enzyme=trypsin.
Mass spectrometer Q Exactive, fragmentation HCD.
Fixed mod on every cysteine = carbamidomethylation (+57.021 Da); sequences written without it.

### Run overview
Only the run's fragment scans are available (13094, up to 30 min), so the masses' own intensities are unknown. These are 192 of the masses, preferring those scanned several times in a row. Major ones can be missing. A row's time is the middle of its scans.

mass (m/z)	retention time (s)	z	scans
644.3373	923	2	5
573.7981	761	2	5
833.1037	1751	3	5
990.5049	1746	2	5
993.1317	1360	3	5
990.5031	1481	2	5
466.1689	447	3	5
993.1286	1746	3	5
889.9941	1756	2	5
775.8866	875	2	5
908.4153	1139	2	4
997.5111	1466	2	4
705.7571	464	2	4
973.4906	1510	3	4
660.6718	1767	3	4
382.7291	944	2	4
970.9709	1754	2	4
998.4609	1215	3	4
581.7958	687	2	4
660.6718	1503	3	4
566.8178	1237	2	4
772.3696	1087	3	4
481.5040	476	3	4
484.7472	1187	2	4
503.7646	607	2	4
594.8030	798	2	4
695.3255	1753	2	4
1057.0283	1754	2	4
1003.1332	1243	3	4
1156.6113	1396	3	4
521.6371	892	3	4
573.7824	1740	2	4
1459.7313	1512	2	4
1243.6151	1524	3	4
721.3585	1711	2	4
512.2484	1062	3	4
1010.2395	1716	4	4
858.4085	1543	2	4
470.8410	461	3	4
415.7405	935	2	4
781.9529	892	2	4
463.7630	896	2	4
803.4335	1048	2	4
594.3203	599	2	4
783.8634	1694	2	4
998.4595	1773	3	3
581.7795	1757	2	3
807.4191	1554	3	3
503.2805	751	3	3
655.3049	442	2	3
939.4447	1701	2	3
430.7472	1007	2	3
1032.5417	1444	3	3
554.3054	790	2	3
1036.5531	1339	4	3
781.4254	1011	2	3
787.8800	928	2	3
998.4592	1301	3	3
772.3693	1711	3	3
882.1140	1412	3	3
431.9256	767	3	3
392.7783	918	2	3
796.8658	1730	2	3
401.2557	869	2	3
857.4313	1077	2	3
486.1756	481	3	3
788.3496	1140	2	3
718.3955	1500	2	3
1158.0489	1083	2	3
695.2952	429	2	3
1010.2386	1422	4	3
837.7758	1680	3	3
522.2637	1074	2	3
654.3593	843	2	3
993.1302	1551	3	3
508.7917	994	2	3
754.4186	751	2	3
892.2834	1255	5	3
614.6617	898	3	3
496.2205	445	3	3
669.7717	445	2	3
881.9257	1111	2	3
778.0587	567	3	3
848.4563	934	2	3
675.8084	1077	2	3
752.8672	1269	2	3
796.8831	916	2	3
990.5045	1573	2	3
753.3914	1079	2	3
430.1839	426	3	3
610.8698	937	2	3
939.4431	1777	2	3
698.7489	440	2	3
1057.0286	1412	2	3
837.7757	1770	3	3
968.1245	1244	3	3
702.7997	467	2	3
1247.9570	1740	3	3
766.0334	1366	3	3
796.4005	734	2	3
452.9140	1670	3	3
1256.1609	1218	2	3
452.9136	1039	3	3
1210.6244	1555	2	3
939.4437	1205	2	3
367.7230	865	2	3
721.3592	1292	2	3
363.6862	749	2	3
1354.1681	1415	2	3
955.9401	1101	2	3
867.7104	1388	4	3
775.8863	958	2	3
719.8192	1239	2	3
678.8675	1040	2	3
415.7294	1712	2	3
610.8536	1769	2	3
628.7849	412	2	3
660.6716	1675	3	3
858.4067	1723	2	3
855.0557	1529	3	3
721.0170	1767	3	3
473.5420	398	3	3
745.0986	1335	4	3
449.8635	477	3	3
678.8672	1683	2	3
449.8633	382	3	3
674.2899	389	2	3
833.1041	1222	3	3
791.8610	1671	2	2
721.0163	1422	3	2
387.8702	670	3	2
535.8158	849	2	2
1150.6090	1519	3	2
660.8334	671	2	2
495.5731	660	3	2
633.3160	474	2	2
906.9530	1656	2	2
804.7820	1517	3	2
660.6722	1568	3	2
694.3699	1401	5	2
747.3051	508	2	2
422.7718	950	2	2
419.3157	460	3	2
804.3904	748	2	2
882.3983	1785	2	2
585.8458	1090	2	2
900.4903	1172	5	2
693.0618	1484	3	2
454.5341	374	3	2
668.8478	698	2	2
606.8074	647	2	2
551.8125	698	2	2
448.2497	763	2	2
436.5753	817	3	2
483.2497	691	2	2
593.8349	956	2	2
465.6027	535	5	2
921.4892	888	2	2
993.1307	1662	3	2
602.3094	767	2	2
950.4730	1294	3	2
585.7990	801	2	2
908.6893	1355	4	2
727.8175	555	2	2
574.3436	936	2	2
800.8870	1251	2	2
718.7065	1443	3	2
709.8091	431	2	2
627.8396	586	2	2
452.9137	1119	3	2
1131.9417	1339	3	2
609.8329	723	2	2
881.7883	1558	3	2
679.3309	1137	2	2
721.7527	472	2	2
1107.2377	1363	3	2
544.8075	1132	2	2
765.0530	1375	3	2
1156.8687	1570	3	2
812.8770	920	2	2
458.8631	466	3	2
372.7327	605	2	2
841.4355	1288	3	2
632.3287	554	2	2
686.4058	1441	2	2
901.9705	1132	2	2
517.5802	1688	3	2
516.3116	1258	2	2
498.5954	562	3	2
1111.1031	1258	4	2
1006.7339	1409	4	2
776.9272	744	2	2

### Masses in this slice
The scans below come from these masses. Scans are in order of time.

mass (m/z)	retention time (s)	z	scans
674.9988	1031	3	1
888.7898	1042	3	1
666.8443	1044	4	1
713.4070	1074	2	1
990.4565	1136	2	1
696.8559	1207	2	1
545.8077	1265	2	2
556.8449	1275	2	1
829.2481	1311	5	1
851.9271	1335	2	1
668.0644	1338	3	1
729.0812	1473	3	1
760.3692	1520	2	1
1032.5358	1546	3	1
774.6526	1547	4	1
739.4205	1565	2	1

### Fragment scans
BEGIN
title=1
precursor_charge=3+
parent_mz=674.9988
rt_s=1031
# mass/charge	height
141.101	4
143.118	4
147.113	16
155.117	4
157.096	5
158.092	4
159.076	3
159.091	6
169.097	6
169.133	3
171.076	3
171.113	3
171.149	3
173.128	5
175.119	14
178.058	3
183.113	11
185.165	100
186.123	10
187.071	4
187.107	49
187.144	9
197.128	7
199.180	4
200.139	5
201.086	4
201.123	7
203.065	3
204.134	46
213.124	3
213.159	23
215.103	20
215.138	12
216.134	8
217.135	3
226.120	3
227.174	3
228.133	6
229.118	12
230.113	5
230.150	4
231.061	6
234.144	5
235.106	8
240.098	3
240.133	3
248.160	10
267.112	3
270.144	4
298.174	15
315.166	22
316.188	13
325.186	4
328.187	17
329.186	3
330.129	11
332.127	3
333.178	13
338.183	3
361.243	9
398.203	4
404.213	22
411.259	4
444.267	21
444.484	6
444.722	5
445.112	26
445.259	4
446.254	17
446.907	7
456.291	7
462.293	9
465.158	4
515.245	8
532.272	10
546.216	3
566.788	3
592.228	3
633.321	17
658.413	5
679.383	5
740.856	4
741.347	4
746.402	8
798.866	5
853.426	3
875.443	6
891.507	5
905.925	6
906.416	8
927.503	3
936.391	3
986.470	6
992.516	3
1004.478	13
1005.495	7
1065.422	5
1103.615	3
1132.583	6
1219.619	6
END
Ion assignments: 147.113: y1, 159.076: int. EG-CO, 185.165: a2, 186.123: y2-H2O, 187.071: int. EG, 187.107: y2-NH3, 187.144: int. LT-CO, 197.128: int. LT-H2O, 201.086: int. AE, 201.123: int. ID-CO, 203.065: int. DD-CO, 204.134: y2, 213.159: b2, 215.103: int. DV, 215.138: int. LT, 216.134: int. SK, 229.118: int. ID, 230.113: int. TQ, 231.061: int. DD, 235.106: int. FS, 315.166: y3-H2O, 328.187: b3, 330.129: int. DVD, 333.178: y3, 404.213: y4, 465.158: int. DDFS, 515.245: y5-NH3, 532.272: y5, 566.788: y10++, 633.321: y6, 741.347: y13++, 746.402: y7, 798.866: y14++, 875.443: y8, 905.925: y16++, 986.470: y9-H2O, 1004.478: y9, 1132.583: y10, 1219.619: y11
Interpretation: VIDVDDFSKEELTQAEGK
Match confidence: 99%

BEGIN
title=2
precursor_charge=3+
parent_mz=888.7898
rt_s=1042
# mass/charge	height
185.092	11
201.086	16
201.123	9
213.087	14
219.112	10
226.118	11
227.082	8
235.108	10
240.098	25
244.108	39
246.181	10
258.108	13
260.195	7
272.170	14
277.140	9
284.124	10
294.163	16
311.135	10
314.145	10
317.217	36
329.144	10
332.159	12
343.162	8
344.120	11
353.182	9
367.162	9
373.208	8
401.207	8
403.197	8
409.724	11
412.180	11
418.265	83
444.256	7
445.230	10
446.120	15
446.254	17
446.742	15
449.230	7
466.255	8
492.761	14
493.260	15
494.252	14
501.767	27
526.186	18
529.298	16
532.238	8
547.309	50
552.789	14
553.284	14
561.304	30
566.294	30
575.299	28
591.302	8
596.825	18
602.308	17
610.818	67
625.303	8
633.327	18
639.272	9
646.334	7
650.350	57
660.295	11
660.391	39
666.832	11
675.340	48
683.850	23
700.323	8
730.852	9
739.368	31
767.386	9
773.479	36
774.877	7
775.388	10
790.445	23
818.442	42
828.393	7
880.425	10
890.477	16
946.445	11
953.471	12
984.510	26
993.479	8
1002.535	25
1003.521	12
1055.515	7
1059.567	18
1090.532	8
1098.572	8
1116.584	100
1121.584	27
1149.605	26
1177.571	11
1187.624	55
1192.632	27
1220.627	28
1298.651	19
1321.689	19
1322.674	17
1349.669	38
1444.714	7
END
Ion assignments: 185.092: int. PS, 201.086: int. AE, 201.123: y4-NH3++, 219.112: int. FA, 235.108: int. SF, 240.098: int. EQ-H2O, 244.108: b2, 258.108: int. EQ, 260.195: y2, 311.135: int. AEQ-H2O, 314.145: int. QAGG, 317.217: y3, 329.144: int. AEQ, 332.159: int. PSF, 343.162: int. NDL, 344.120: int. GGND, 353.182: int. PAPS, 401.207: b7-NH3++, 403.197: int. APSF, 409.724: b7++, 418.265: y4, 466.255: a4, 492.761: b9-H2O++, 493.260: b9-H2O++ 13C, 494.252: b4, 501.767: b9++, 529.298: y5-H2O, 532.238: int. PSFAE, 547.309: y5, 566.294: b10-H2O++, 575.299: b10++, 602.308: b11-NH3++, 610.818: b11++, 633.327: b5-NH3, 650.350: b5, 660.295: int. PSFAEQ, 660.391: y6, 666.832: b12-NH3++, 675.340: b12++, 730.852: b13-NH3++, 739.368: b13++, 773.479: y7, 790.445: a7, 818.442: b7, 880.425: b17-NH3++, 946.445: b18++, 984.510: b9-H2O, 1002.535: b9, 1059.567: y10, 1098.572: y11-H2O, 1116.584: y11, 1149.605: b10, 1187.624: y12, 1192.632: a11, 1220.627: b11, 1298.651: y13-NH3, 1349.669: b12, 1444.714: y14
Interpretation: WGIHRPAPSFAEQAGGNDLLETGIK
Match confidence: 99%

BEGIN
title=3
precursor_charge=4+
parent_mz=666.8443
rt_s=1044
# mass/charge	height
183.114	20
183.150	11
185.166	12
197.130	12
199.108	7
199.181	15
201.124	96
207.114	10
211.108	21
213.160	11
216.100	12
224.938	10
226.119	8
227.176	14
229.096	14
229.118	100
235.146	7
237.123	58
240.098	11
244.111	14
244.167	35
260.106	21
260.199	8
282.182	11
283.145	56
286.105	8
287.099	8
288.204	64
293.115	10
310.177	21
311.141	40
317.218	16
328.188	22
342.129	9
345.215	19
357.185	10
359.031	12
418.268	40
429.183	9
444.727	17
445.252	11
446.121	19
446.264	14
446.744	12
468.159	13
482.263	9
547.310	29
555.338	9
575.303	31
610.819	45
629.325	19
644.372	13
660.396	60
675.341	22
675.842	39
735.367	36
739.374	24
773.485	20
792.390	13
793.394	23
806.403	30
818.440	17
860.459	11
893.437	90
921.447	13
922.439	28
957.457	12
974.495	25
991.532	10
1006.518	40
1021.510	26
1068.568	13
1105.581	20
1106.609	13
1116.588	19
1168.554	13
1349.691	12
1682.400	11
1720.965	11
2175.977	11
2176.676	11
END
Same neutral mass as scan 2, in a different charge state and at about the same time. Shared peaks include that scan's b13++, y2, y3, y4, y5, y6, y7 and y11.
Ion assignments: 201.124: y4-NH3++, 229.096: int. GGN, 244.111: b2, 260.199: y2, 287.099: int. GND, 317.218: y3, 357.185: b3, 418.268: y4, 547.310: y5, 575.303: b10++, 610.819: b11++, 660.396: y6, 675.341: b12++, 739.374: b13++, 773.485: y7, 818.440: b7, 1116.588: y11, 1349.691: b12
Interpretation: WGIHRPAPSFAEQAGGNDLLETGIK
Match confidence: 99%

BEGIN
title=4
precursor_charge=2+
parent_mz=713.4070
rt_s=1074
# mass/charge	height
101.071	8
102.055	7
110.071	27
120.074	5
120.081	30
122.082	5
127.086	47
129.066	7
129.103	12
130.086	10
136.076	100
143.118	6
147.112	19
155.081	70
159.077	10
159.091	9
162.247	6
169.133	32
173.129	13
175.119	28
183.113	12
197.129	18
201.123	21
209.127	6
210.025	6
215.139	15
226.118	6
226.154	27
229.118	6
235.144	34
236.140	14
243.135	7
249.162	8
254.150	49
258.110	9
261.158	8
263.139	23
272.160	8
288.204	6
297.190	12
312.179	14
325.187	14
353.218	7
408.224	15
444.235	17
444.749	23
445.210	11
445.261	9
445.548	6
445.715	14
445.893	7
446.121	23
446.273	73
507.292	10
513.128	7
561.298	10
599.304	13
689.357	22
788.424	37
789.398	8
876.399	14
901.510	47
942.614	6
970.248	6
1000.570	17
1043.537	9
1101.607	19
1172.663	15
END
Ion assignments: 101.071: Q immonium, 127.086: a2, 155.081: b2, 159.077: int. GT, 169.133: int. PV-CO, 173.129: int. TV-CO, 175.119: y1, 183.113: int. TV-H2O, 197.129: int. PV, 201.123: int. TV, 215.139: int. TL, 226.154: a3, 236.140: b3-H2O, 254.150: b3, 272.160: int. VAT, 288.204: y2, 297.190: a4, 325.187: b4, 408.224: b5-H2O, 446.273: y4, 507.292: b6-H2O, 561.298: y5, 689.357: y6, 788.424: y7, 901.510: y8, 1000.570: y9, 1172.663: y11
Interpretation: GPVATVLVQDGTLR
Match confidence: 99%

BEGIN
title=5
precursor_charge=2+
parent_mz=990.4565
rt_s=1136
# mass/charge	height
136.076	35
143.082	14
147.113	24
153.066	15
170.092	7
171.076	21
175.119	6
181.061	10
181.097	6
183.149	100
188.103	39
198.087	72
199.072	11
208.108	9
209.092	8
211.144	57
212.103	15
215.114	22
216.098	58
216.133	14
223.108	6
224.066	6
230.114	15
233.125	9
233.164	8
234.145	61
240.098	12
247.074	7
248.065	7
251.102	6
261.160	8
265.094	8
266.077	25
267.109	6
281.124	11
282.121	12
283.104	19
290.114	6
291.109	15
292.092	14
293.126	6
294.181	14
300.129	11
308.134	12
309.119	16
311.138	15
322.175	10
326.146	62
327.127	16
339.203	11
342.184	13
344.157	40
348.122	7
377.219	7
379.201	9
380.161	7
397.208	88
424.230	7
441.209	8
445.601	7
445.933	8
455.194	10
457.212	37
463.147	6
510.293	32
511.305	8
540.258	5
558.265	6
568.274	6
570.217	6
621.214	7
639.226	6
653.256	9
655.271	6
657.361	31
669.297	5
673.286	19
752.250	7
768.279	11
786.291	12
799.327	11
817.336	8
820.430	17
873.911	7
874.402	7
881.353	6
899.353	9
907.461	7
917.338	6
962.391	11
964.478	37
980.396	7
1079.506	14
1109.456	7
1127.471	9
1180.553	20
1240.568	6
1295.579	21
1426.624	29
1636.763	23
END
Ion assignments: 136.076: Y immonium, 147.113: y1, 183.149: int. PI-CO, 188.103: a2, 198.087: b2-H2O, 199.072: b2-NH3, 211.144: int. PI, 212.103: int. TQ-H2O, 216.098: b2, 216.133: y2-H2O, 223.108: int. SY-CO, 230.114: int. TQ, 233.164: int. FI-CO, 234.145: y2, 247.074: int. MD, 251.102: int. SY, 261.160: int. FI, 311.138: int. YF, 326.146: b3-H2O, 327.127: b3-NH3, 339.203: int. QPI, 342.184: int. PIM, 344.157: b3, 348.122: int. MDT, 379.201: y3-H2O, 397.208: y3, 441.209: b4, 455.194: int. GSYF, 457.212: int. PIMD, 463.147: int. MDTD, 510.293: y4, 540.258: y9++, 657.361: y5, 673.286: int. PIMDTD, 820.430: y6, 873.911: y15-H2O++, 874.402: y15-NH3++, 907.461: y7, 964.478: y8, 1079.506: y9, 1180.553: y10, 1295.579: y11, 1426.624: y12, 1636.763: y14
Interpretation: NTQPIMDTDGSYFIYSK
Match confidence: 99%

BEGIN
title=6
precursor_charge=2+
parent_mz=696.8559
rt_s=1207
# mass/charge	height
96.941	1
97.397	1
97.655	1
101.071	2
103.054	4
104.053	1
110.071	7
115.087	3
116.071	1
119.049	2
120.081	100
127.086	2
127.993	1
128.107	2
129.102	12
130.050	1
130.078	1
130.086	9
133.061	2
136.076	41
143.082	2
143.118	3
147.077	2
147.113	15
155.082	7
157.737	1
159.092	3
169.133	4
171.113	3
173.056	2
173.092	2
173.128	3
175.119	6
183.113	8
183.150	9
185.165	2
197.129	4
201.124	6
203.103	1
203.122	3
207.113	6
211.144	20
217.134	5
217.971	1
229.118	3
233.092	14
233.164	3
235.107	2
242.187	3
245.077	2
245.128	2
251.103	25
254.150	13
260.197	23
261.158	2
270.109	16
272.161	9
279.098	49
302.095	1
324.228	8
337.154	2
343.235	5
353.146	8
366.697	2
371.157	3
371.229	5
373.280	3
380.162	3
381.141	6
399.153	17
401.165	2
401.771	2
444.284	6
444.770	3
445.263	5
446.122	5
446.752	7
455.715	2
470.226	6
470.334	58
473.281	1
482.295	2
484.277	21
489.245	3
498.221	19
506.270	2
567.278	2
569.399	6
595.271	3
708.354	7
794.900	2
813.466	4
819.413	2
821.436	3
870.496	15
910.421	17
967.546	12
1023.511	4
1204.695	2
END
Ion assignments: 120.081: F immonium, 127.086: int. PG-CO, 129.102: y1-H2O, 130.086: y1-NH3, 136.076: Y immonium, 147.113: y1, 155.082: int. PG, 173.056: int. GD, 183.150: int. IP-CO, 201.124: int. DI-CO, 211.144: int. IP, 217.134: int. FP-CO, 229.118: int. DI, 242.187: y2-H2O, 245.128: int. FP, 251.103: a2, 260.197: y2, 270.109: int. PGD, 279.098: b2, 324.228: int. IPI, 373.280: y3, 401.165: int. GDDI, 470.334: y4, 484.277: y9++, 498.221: int. PGDDI, 595.271: int. PGDDIP, 813.466: y7, 870.496: y8, 967.546: y9
Interpretation: YDFPGDDIPIIK
Match confidence: 99%

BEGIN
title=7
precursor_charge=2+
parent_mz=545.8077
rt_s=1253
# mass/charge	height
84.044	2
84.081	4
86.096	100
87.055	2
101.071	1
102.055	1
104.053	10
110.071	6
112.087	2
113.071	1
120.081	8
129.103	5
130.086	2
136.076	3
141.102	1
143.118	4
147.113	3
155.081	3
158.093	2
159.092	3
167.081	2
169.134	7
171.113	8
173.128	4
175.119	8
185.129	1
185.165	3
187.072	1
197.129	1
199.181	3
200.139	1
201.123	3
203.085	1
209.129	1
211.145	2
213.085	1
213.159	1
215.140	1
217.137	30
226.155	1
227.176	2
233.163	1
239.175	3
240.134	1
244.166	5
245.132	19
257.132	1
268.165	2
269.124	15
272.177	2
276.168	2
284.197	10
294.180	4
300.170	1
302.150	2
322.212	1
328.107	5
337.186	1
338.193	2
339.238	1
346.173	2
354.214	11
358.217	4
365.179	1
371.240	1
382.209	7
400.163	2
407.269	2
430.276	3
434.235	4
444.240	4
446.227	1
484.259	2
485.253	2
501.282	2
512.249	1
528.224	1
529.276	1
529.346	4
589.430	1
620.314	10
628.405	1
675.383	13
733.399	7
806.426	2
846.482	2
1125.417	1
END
Ion assignments: 86.096: L/I immonium, 104.053: M immonium, 112.087: R-NH3 immonium, 158.093: y1-NH3, 159.092: W immonium, 175.119: y1, 199.181: int. LI-CO, 217.137: a2, 227.176: int. LI, 245.132: b2, 272.177: int. IW-CO, 276.168: y2, 300.170: int. IW, 302.150: y5-NH3++, 346.173: y3-NH3, 358.217: b3, 434.235: y4, 620.314: y5, 733.399: y6, 846.482: y7
Interpretation: MLIIWASTR
Match confidence: 99%

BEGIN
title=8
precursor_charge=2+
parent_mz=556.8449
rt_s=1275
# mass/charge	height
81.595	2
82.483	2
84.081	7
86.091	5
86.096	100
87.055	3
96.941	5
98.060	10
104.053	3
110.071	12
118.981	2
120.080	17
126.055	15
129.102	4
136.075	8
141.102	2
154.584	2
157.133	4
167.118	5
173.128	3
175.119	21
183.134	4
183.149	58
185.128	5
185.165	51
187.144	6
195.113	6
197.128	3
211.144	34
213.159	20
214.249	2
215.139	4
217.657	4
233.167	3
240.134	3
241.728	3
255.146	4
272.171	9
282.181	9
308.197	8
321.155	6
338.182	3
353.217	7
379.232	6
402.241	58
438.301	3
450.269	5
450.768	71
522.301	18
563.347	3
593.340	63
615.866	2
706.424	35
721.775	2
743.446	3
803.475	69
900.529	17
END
Ion assignments: 86.096: L/I immonium, 136.075: Y immonium, 157.133: int. LA-CO, 167.118: int. PP-CO, 175.119: y1, 183.149: int. LP-CO, 185.128: int. LA, 185.165: a2, 195.113: int. PP, 211.144: int. LP, 213.159: b2, 282.181: int. PLA, 308.197: int. LPP, 321.155: y2-NH3, 338.182: y2, 353.217: int. PLAA, 379.232: int. PPLA, 402.241: y7++, 450.269: int. PPLAA, 450.768: y8++, 522.301: y4, 593.340: y5, 706.424: y6, 803.475: y7, 900.529: y8
Interpretation: VLPPLAAIYR
Match confidence: 99%

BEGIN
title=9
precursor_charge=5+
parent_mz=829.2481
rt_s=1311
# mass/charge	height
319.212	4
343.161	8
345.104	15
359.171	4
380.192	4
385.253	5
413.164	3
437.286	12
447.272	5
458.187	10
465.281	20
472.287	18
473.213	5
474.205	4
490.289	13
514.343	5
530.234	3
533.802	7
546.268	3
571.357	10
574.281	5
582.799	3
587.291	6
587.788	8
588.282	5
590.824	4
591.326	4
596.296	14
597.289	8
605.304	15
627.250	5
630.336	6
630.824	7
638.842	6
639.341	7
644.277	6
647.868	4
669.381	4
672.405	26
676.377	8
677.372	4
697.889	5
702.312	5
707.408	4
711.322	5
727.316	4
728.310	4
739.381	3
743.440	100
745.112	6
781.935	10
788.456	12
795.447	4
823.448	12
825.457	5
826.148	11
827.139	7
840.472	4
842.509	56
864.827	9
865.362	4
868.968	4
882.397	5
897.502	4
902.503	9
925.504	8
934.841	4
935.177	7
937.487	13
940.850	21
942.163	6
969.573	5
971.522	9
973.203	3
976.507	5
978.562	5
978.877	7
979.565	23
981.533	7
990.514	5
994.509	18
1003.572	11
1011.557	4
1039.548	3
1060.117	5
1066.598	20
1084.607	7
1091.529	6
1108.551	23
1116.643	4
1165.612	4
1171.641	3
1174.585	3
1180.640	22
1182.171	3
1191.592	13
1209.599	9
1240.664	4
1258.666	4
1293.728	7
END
Ion assignments: 533.802: b9++, 571.357: y5, 590.824: b10++, 591.326: b10++ 13C, 978.562: y19++, 1066.598: b9, 1180.640: b10
Interpretation: SFKLYLNSLNQTAFADTASLEATLRTDLSAAAGKPVTVR via the M+1 peak
Match confidence: 55%
Other contenders: something else 45%

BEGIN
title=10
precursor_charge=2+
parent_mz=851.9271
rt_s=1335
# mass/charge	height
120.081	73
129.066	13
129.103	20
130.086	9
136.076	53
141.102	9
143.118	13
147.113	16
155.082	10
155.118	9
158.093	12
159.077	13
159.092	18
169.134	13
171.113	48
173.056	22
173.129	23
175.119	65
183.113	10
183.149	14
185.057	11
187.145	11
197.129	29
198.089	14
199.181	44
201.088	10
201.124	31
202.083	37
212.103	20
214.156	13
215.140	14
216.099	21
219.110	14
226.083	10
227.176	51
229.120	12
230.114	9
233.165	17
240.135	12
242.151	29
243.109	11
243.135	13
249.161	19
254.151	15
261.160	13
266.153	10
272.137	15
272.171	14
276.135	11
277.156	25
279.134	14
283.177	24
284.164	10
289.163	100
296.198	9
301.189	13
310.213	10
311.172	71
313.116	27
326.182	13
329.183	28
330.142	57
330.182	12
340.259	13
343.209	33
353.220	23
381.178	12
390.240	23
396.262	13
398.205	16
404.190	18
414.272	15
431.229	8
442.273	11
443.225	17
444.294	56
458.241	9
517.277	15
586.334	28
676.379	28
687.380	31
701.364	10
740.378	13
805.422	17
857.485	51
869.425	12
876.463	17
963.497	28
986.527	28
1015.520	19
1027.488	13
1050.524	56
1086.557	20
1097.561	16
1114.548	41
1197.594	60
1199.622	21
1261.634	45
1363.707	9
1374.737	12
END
Ion assignments: 120.081: F immonium, 143.118: a2, 158.093: y1-NH3, 171.113: b2, 175.119: y1, 198.089: int. GAS-H2O, 214.156: a3, 216.099: int. GAS, 242.151: b3, 301.189: a4, 311.172: b4-H2O, 329.183: b4, 414.272: a5, 442.273: b5, 676.379: b7, 740.378: y6, 805.422: y7-CH4SO, 869.425: y7, 876.463: y8-CH4SO, 963.497: b10, 1027.488: y9, 1050.524: b11, 1114.548: y10, 1197.594: b12
Interpretation: IGASIFSSAESFAM(ox)IR
Match confidence: 99%

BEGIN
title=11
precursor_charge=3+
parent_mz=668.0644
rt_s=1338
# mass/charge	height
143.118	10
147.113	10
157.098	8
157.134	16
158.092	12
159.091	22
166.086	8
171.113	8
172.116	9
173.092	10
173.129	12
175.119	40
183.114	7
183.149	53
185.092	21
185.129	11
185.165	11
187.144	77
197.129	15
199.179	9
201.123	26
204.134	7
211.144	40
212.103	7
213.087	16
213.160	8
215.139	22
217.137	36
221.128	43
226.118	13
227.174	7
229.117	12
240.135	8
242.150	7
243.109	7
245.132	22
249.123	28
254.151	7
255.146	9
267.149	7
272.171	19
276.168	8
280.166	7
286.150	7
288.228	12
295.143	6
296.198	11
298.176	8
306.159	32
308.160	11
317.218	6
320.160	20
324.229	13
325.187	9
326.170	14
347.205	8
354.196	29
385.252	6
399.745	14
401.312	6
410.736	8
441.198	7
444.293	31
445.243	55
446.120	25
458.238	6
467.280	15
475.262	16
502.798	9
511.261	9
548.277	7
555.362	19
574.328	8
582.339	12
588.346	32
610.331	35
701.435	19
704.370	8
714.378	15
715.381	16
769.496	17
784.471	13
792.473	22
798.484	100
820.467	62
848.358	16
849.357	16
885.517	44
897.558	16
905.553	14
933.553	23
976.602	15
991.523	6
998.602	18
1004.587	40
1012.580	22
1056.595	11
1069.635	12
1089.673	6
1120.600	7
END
Ion assignments: 158.092: y1-NH3, 175.119: y1, 280.166: int. LSP-H2O, 286.150: b2, 298.176: int. LSP, 324.229: int. PII, 325.187: int. PQV, 347.205: y3, 354.196: b6++, 399.745: y7++, 410.736: b7++, 458.238: y4-NH3, 467.280: b8++, 475.262: y4, 502.798: b9++, 511.261: b4, 582.339: a5, 588.346: y5, 610.331: b5, 701.435: y6, 792.473: a7, 798.484: y7, 820.467: b7, 885.517: y8, 905.553: a8, 933.553: b8, 998.602: y9, 1004.587: b9, 1069.635: y10
Interpretation: ERPQVPIIALSPIIQTAR
Match confidence: 98%

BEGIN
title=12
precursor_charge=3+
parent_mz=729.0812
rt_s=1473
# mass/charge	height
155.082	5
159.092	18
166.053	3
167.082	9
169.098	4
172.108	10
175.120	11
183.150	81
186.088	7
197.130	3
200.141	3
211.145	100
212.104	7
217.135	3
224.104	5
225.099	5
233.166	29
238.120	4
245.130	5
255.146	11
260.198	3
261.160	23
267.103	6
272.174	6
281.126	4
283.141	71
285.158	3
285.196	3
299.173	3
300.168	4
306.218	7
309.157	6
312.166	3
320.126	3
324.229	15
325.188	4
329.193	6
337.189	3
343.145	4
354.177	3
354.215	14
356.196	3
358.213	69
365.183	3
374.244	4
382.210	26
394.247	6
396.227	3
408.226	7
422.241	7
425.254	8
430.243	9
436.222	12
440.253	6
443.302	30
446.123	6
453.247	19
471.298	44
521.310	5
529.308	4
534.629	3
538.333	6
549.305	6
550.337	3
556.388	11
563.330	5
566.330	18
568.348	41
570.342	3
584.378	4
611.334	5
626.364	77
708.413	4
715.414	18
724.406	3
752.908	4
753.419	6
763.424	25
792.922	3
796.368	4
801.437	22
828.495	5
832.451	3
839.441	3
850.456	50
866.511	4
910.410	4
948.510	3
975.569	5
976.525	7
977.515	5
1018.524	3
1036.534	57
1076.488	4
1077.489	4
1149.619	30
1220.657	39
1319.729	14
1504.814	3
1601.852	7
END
Ion assignments: 155.082: int. PG, 159.092: W immonium, 175.120: y1, 183.150: a2, 186.088: int. GQ, 197.130: int. PV, 211.145: b2, 225.099: int. SH, 233.166: int. IF-CO, 255.146: y2-NH3, 261.160: int. IF, 272.174: y2, 283.141: int. PGQ, 285.158: int. GQV, 299.173: int. QVA, 306.218: b3-H2O, 312.166: y3-NH3, 324.229: b3, 329.193: y3, 356.196: int. GQVA, 358.213: int. PIF, 374.244: int. IFL, 382.210: int. PGQV, 396.227: int. LPGQ, 430.243: y4, 443.302: a4, 453.247: int. PGQVA, 471.298: b4, 529.308: y5, 556.388: a5, 566.330: int. PGQVAL, 568.348: int. PIFLP, 584.378: b5, 626.364: y6, 752.908: y14++, 763.424: y7, 792.922: y15-NH3++, 801.437: y15++, 832.451: y8-H2O, 850.456: y8, 866.511: b8, 1018.524: y9-H2O, 1036.534: y9, 1149.619: y10, 1220.657: y11, 1319.729: y12, 1504.814: y14, 1601.852: y15
Interpretation: LPIFLPGQVALWSHPVTGPR
Match confidence: 99%

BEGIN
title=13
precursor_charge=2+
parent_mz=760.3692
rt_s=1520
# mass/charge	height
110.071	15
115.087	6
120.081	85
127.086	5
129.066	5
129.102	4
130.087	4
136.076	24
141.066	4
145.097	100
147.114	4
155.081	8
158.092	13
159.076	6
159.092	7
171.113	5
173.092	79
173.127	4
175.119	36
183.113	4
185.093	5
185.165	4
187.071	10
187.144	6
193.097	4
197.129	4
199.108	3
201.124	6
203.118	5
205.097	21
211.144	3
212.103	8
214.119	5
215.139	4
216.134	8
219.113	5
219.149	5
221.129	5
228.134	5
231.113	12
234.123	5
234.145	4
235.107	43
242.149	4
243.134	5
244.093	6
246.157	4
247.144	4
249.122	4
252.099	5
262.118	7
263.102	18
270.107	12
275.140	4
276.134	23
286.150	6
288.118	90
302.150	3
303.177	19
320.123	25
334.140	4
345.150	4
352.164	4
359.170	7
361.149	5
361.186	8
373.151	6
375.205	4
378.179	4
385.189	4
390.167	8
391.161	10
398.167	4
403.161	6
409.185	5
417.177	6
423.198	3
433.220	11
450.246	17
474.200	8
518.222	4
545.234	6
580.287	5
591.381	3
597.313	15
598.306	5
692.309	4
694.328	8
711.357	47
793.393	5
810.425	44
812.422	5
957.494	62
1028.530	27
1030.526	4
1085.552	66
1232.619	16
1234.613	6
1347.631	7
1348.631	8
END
Ion assignments: 120.081: F immonium, 129.066: int. GA, 145.097: a2, 155.081: b2-H2O, 158.092: y1-NH3, 159.076: int. AD-CO, 173.092: b2, 175.119: y1, 187.071: int. AD, 205.097: int. FG, 214.119: int. VN, 219.113: int. AF, 219.149: int. FV-CO, 234.123: int. NF-CO, 235.107: int. DF-CO, 246.157: y2, 247.144: int. FV, 262.118: int. NF, 263.102: int. DF, 270.107: b3-H2O, 276.134: int. FGA, 286.150: y3-NH3, 288.118: b3, 303.177: y3, 320.123: int. DFG, 334.140: int. ADF, 352.164: int. FFG, 361.186: int. FVN, 375.205: int. GAFV, 391.161: int. ADFG, 409.185: int. NFF, 417.177: b4-H2O, 433.220: y4-NH3, 450.246: y4, 474.200: b5-H2O, 545.234: b6-H2O, 580.287: y5-NH3, 597.313: y5, 692.309: b7-H2O, 694.328: y6-NH3, 711.357: y6, 793.393: y7-NH3, 810.425: y7, 957.494: y8, 1028.530: y9, 1085.552: y10, 1232.619: y11
Interpretation: TADFGAFVNFFGAR
Match confidence: 99%

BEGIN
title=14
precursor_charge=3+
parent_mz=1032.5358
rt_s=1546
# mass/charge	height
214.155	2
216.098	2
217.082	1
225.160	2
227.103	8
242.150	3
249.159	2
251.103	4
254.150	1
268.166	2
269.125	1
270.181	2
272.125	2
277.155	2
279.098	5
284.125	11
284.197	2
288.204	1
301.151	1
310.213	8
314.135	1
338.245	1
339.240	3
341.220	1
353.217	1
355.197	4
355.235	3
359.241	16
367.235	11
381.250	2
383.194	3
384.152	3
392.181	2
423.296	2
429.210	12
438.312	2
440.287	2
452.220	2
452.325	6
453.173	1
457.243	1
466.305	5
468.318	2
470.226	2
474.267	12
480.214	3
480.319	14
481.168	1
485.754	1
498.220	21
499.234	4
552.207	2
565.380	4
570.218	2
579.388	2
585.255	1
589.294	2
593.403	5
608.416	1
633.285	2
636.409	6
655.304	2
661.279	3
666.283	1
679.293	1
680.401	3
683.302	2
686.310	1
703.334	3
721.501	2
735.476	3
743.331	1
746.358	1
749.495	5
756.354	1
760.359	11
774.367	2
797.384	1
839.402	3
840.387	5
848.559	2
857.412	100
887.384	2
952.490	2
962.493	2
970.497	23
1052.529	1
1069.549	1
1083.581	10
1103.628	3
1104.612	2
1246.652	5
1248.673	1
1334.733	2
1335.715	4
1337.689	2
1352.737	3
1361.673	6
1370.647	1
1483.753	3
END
Ion assignments: 216.098: int. TN, 217.082: int. DT, 227.103: int. PE, 249.159: int. YI-CO, 251.103: int. DY-CO, 268.166: int. GIP, 269.125: int. PGN, 270.181: int. VIG, 272.125: int. SSP, 277.155: int. YI, 279.098: int. DY, 284.125: int. PEG, 284.197: b3, 288.204: y2, 310.213: int. IPV, 314.135: int. SPE, 359.241: y3, 367.235: int. GIPV, 381.250: b4, 383.194: int. PEGV, 384.152: int. PGND, 392.181: int. DYI, 423.296: int. IPVI, 429.210: y8++, 452.325: a5, 457.243: y4-NH3, 466.305: int. PVIGV, 474.267: y4, 480.319: b5, 485.754: y9++, 498.220: int. PEGVD, 570.218: int. PGNDDA, 589.294: y5, 593.403: b6, 661.279: int. PEGVDY, 686.310: y6-NH3, 703.334: y6, 721.501: a8, 743.331: y7-NH3, 749.495: b8, 760.359: y7, 839.402: y8-H2O, 840.387: y8-NH3, 848.559: b9, 857.412: y8, 952.490: y9-H2O, 970.497: y9, 1083.581: y10, 1246.652: y11, 1334.733: b14-H2O, 1335.715: b14-NH3, 1352.737: b14, 1361.673: y12
Interpretation: LGIPVIGVVDTNSSPEGVDYIIPGNDDAIR
Match confidence: 99%

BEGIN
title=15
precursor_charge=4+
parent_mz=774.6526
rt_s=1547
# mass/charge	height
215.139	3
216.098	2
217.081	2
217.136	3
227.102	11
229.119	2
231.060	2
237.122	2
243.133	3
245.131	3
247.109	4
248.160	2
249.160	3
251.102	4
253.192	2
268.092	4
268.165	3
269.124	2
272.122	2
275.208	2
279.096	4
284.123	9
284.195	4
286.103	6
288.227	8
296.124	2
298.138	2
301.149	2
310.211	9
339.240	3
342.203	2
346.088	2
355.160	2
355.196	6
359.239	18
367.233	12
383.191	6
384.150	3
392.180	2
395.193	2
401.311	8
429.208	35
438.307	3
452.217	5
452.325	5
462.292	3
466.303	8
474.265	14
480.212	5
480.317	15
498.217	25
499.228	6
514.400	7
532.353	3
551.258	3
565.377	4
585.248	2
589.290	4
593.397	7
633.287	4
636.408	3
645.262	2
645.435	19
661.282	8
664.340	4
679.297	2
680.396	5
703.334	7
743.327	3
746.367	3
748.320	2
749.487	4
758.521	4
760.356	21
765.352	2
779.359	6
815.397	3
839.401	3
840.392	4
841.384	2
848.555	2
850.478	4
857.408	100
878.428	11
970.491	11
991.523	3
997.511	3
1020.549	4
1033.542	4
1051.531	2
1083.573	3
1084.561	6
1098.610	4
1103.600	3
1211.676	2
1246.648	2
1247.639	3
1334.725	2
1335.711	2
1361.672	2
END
Same neutral mass as scan 14, in a different charge state and at about the same time. Recurring here: that scan's y6, y7, y8, y8++, y9, y10, y11 and y12.
Ion assignments: 216.098: int. TN, 217.081: int. DT, 227.102: int. PE, 231.060: int. DD, 251.102: int. DY-CO, 268.165: int. GIP, 269.124: int. PGN, 272.122: int. SSP, 279.096: int. DY, 284.123: int. PEG, 284.195: b3, 310.211: int. IPV, 359.239: y3, 367.233: int. GIPV, 383.191: int. PEGV, 384.150: int. PGND, 392.180: int. DYI, 429.208: y8++, 452.325: a5, 466.303: int. PVIGV, 474.265: y4, 480.317: b5, 498.217: int. PEGVD, 589.290: y5, 593.397: b6, 661.282: int. PEGVDY, 703.334: y6, 743.327: y7-NH3, 749.487: b8, 760.356: y7, 815.397: y15-NH3++, 839.401: y8-H2O, 848.555: b9, 857.408: y8, 970.491: y9, 1083.573: y10, 1246.648: y11, 1334.725: b14-H2O, 1335.711: b14-NH3, 1361.672: y12
Interpretation: LGIPVIGVVDTNSSPEGVDYIIPGNDDAIR
Match confidence: 99%

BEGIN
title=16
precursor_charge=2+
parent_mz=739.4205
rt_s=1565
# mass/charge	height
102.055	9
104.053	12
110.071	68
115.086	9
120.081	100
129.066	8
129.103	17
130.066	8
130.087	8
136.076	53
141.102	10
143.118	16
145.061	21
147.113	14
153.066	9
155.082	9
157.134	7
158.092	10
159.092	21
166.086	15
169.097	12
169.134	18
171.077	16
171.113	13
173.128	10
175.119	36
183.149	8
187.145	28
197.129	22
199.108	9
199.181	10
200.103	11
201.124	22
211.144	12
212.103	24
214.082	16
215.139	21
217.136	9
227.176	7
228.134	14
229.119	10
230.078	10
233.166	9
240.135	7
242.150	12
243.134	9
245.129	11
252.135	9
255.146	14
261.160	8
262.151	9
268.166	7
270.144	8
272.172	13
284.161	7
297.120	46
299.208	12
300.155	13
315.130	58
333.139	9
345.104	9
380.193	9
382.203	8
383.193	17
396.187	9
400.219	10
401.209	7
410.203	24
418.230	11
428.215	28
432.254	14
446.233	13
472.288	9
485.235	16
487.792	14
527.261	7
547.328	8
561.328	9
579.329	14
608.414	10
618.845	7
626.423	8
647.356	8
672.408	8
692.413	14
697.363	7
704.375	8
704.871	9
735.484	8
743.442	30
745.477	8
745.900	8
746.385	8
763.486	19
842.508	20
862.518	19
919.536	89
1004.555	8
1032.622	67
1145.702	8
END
Ion assignments: 120.081: F immonium, 145.061: b2, 158.092: y1-NH3, 175.119: y1, 214.082: b3-H2O, 228.134: int. IGG, 245.129: y2-NH3, 262.151: y2, 315.130: b4-H2O, 333.139: b4, 418.230: a5, 428.215: b5-H2O, 432.254: y4, 446.233: b5, 579.329: y5, 692.413: y6, 862.518: y8, 919.536: y9, 1032.622: y10, 1145.702: y11
Interpretation: SGSTIIGGLLFGLSR
Match confidence: 99%

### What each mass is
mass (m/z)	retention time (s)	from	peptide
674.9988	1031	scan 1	VIDVDDFSKEELTQAEGK
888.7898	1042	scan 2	WGIHRPAPSFAEQAGGNDLLETGIK
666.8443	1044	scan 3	WGIHRPAPSFAEQAGGNDLLETGIK
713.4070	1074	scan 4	GPVATVLVQDGTLR
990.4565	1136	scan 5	NTQPIMDTDGSYFIYSK
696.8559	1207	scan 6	YDFPGDDIPIIK
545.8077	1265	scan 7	MLIIWASTR
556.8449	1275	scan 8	VLPPLAAIYR
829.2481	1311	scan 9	SFKLYLNSLNQTAFADTASLEATLRTDLSAAAGKPVTVR via the M+1 peak (uncertain)
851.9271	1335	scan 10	IGASIFSSAESFAM(ox)IR
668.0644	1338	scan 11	ERPQVPIIALSPIIQTAR
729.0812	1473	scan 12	LPIFLPGQVALWSHPVTGPR
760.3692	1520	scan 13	TADFGAFVNFFGAR
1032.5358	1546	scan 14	LGIPVIGVVDTNSSPEGVDYIIPGNDDAIR
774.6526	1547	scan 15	LGIPVIGVVDTNSSPEGVDYIIPGNDDAIR
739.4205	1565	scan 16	SGSTIIGGLLFGLSR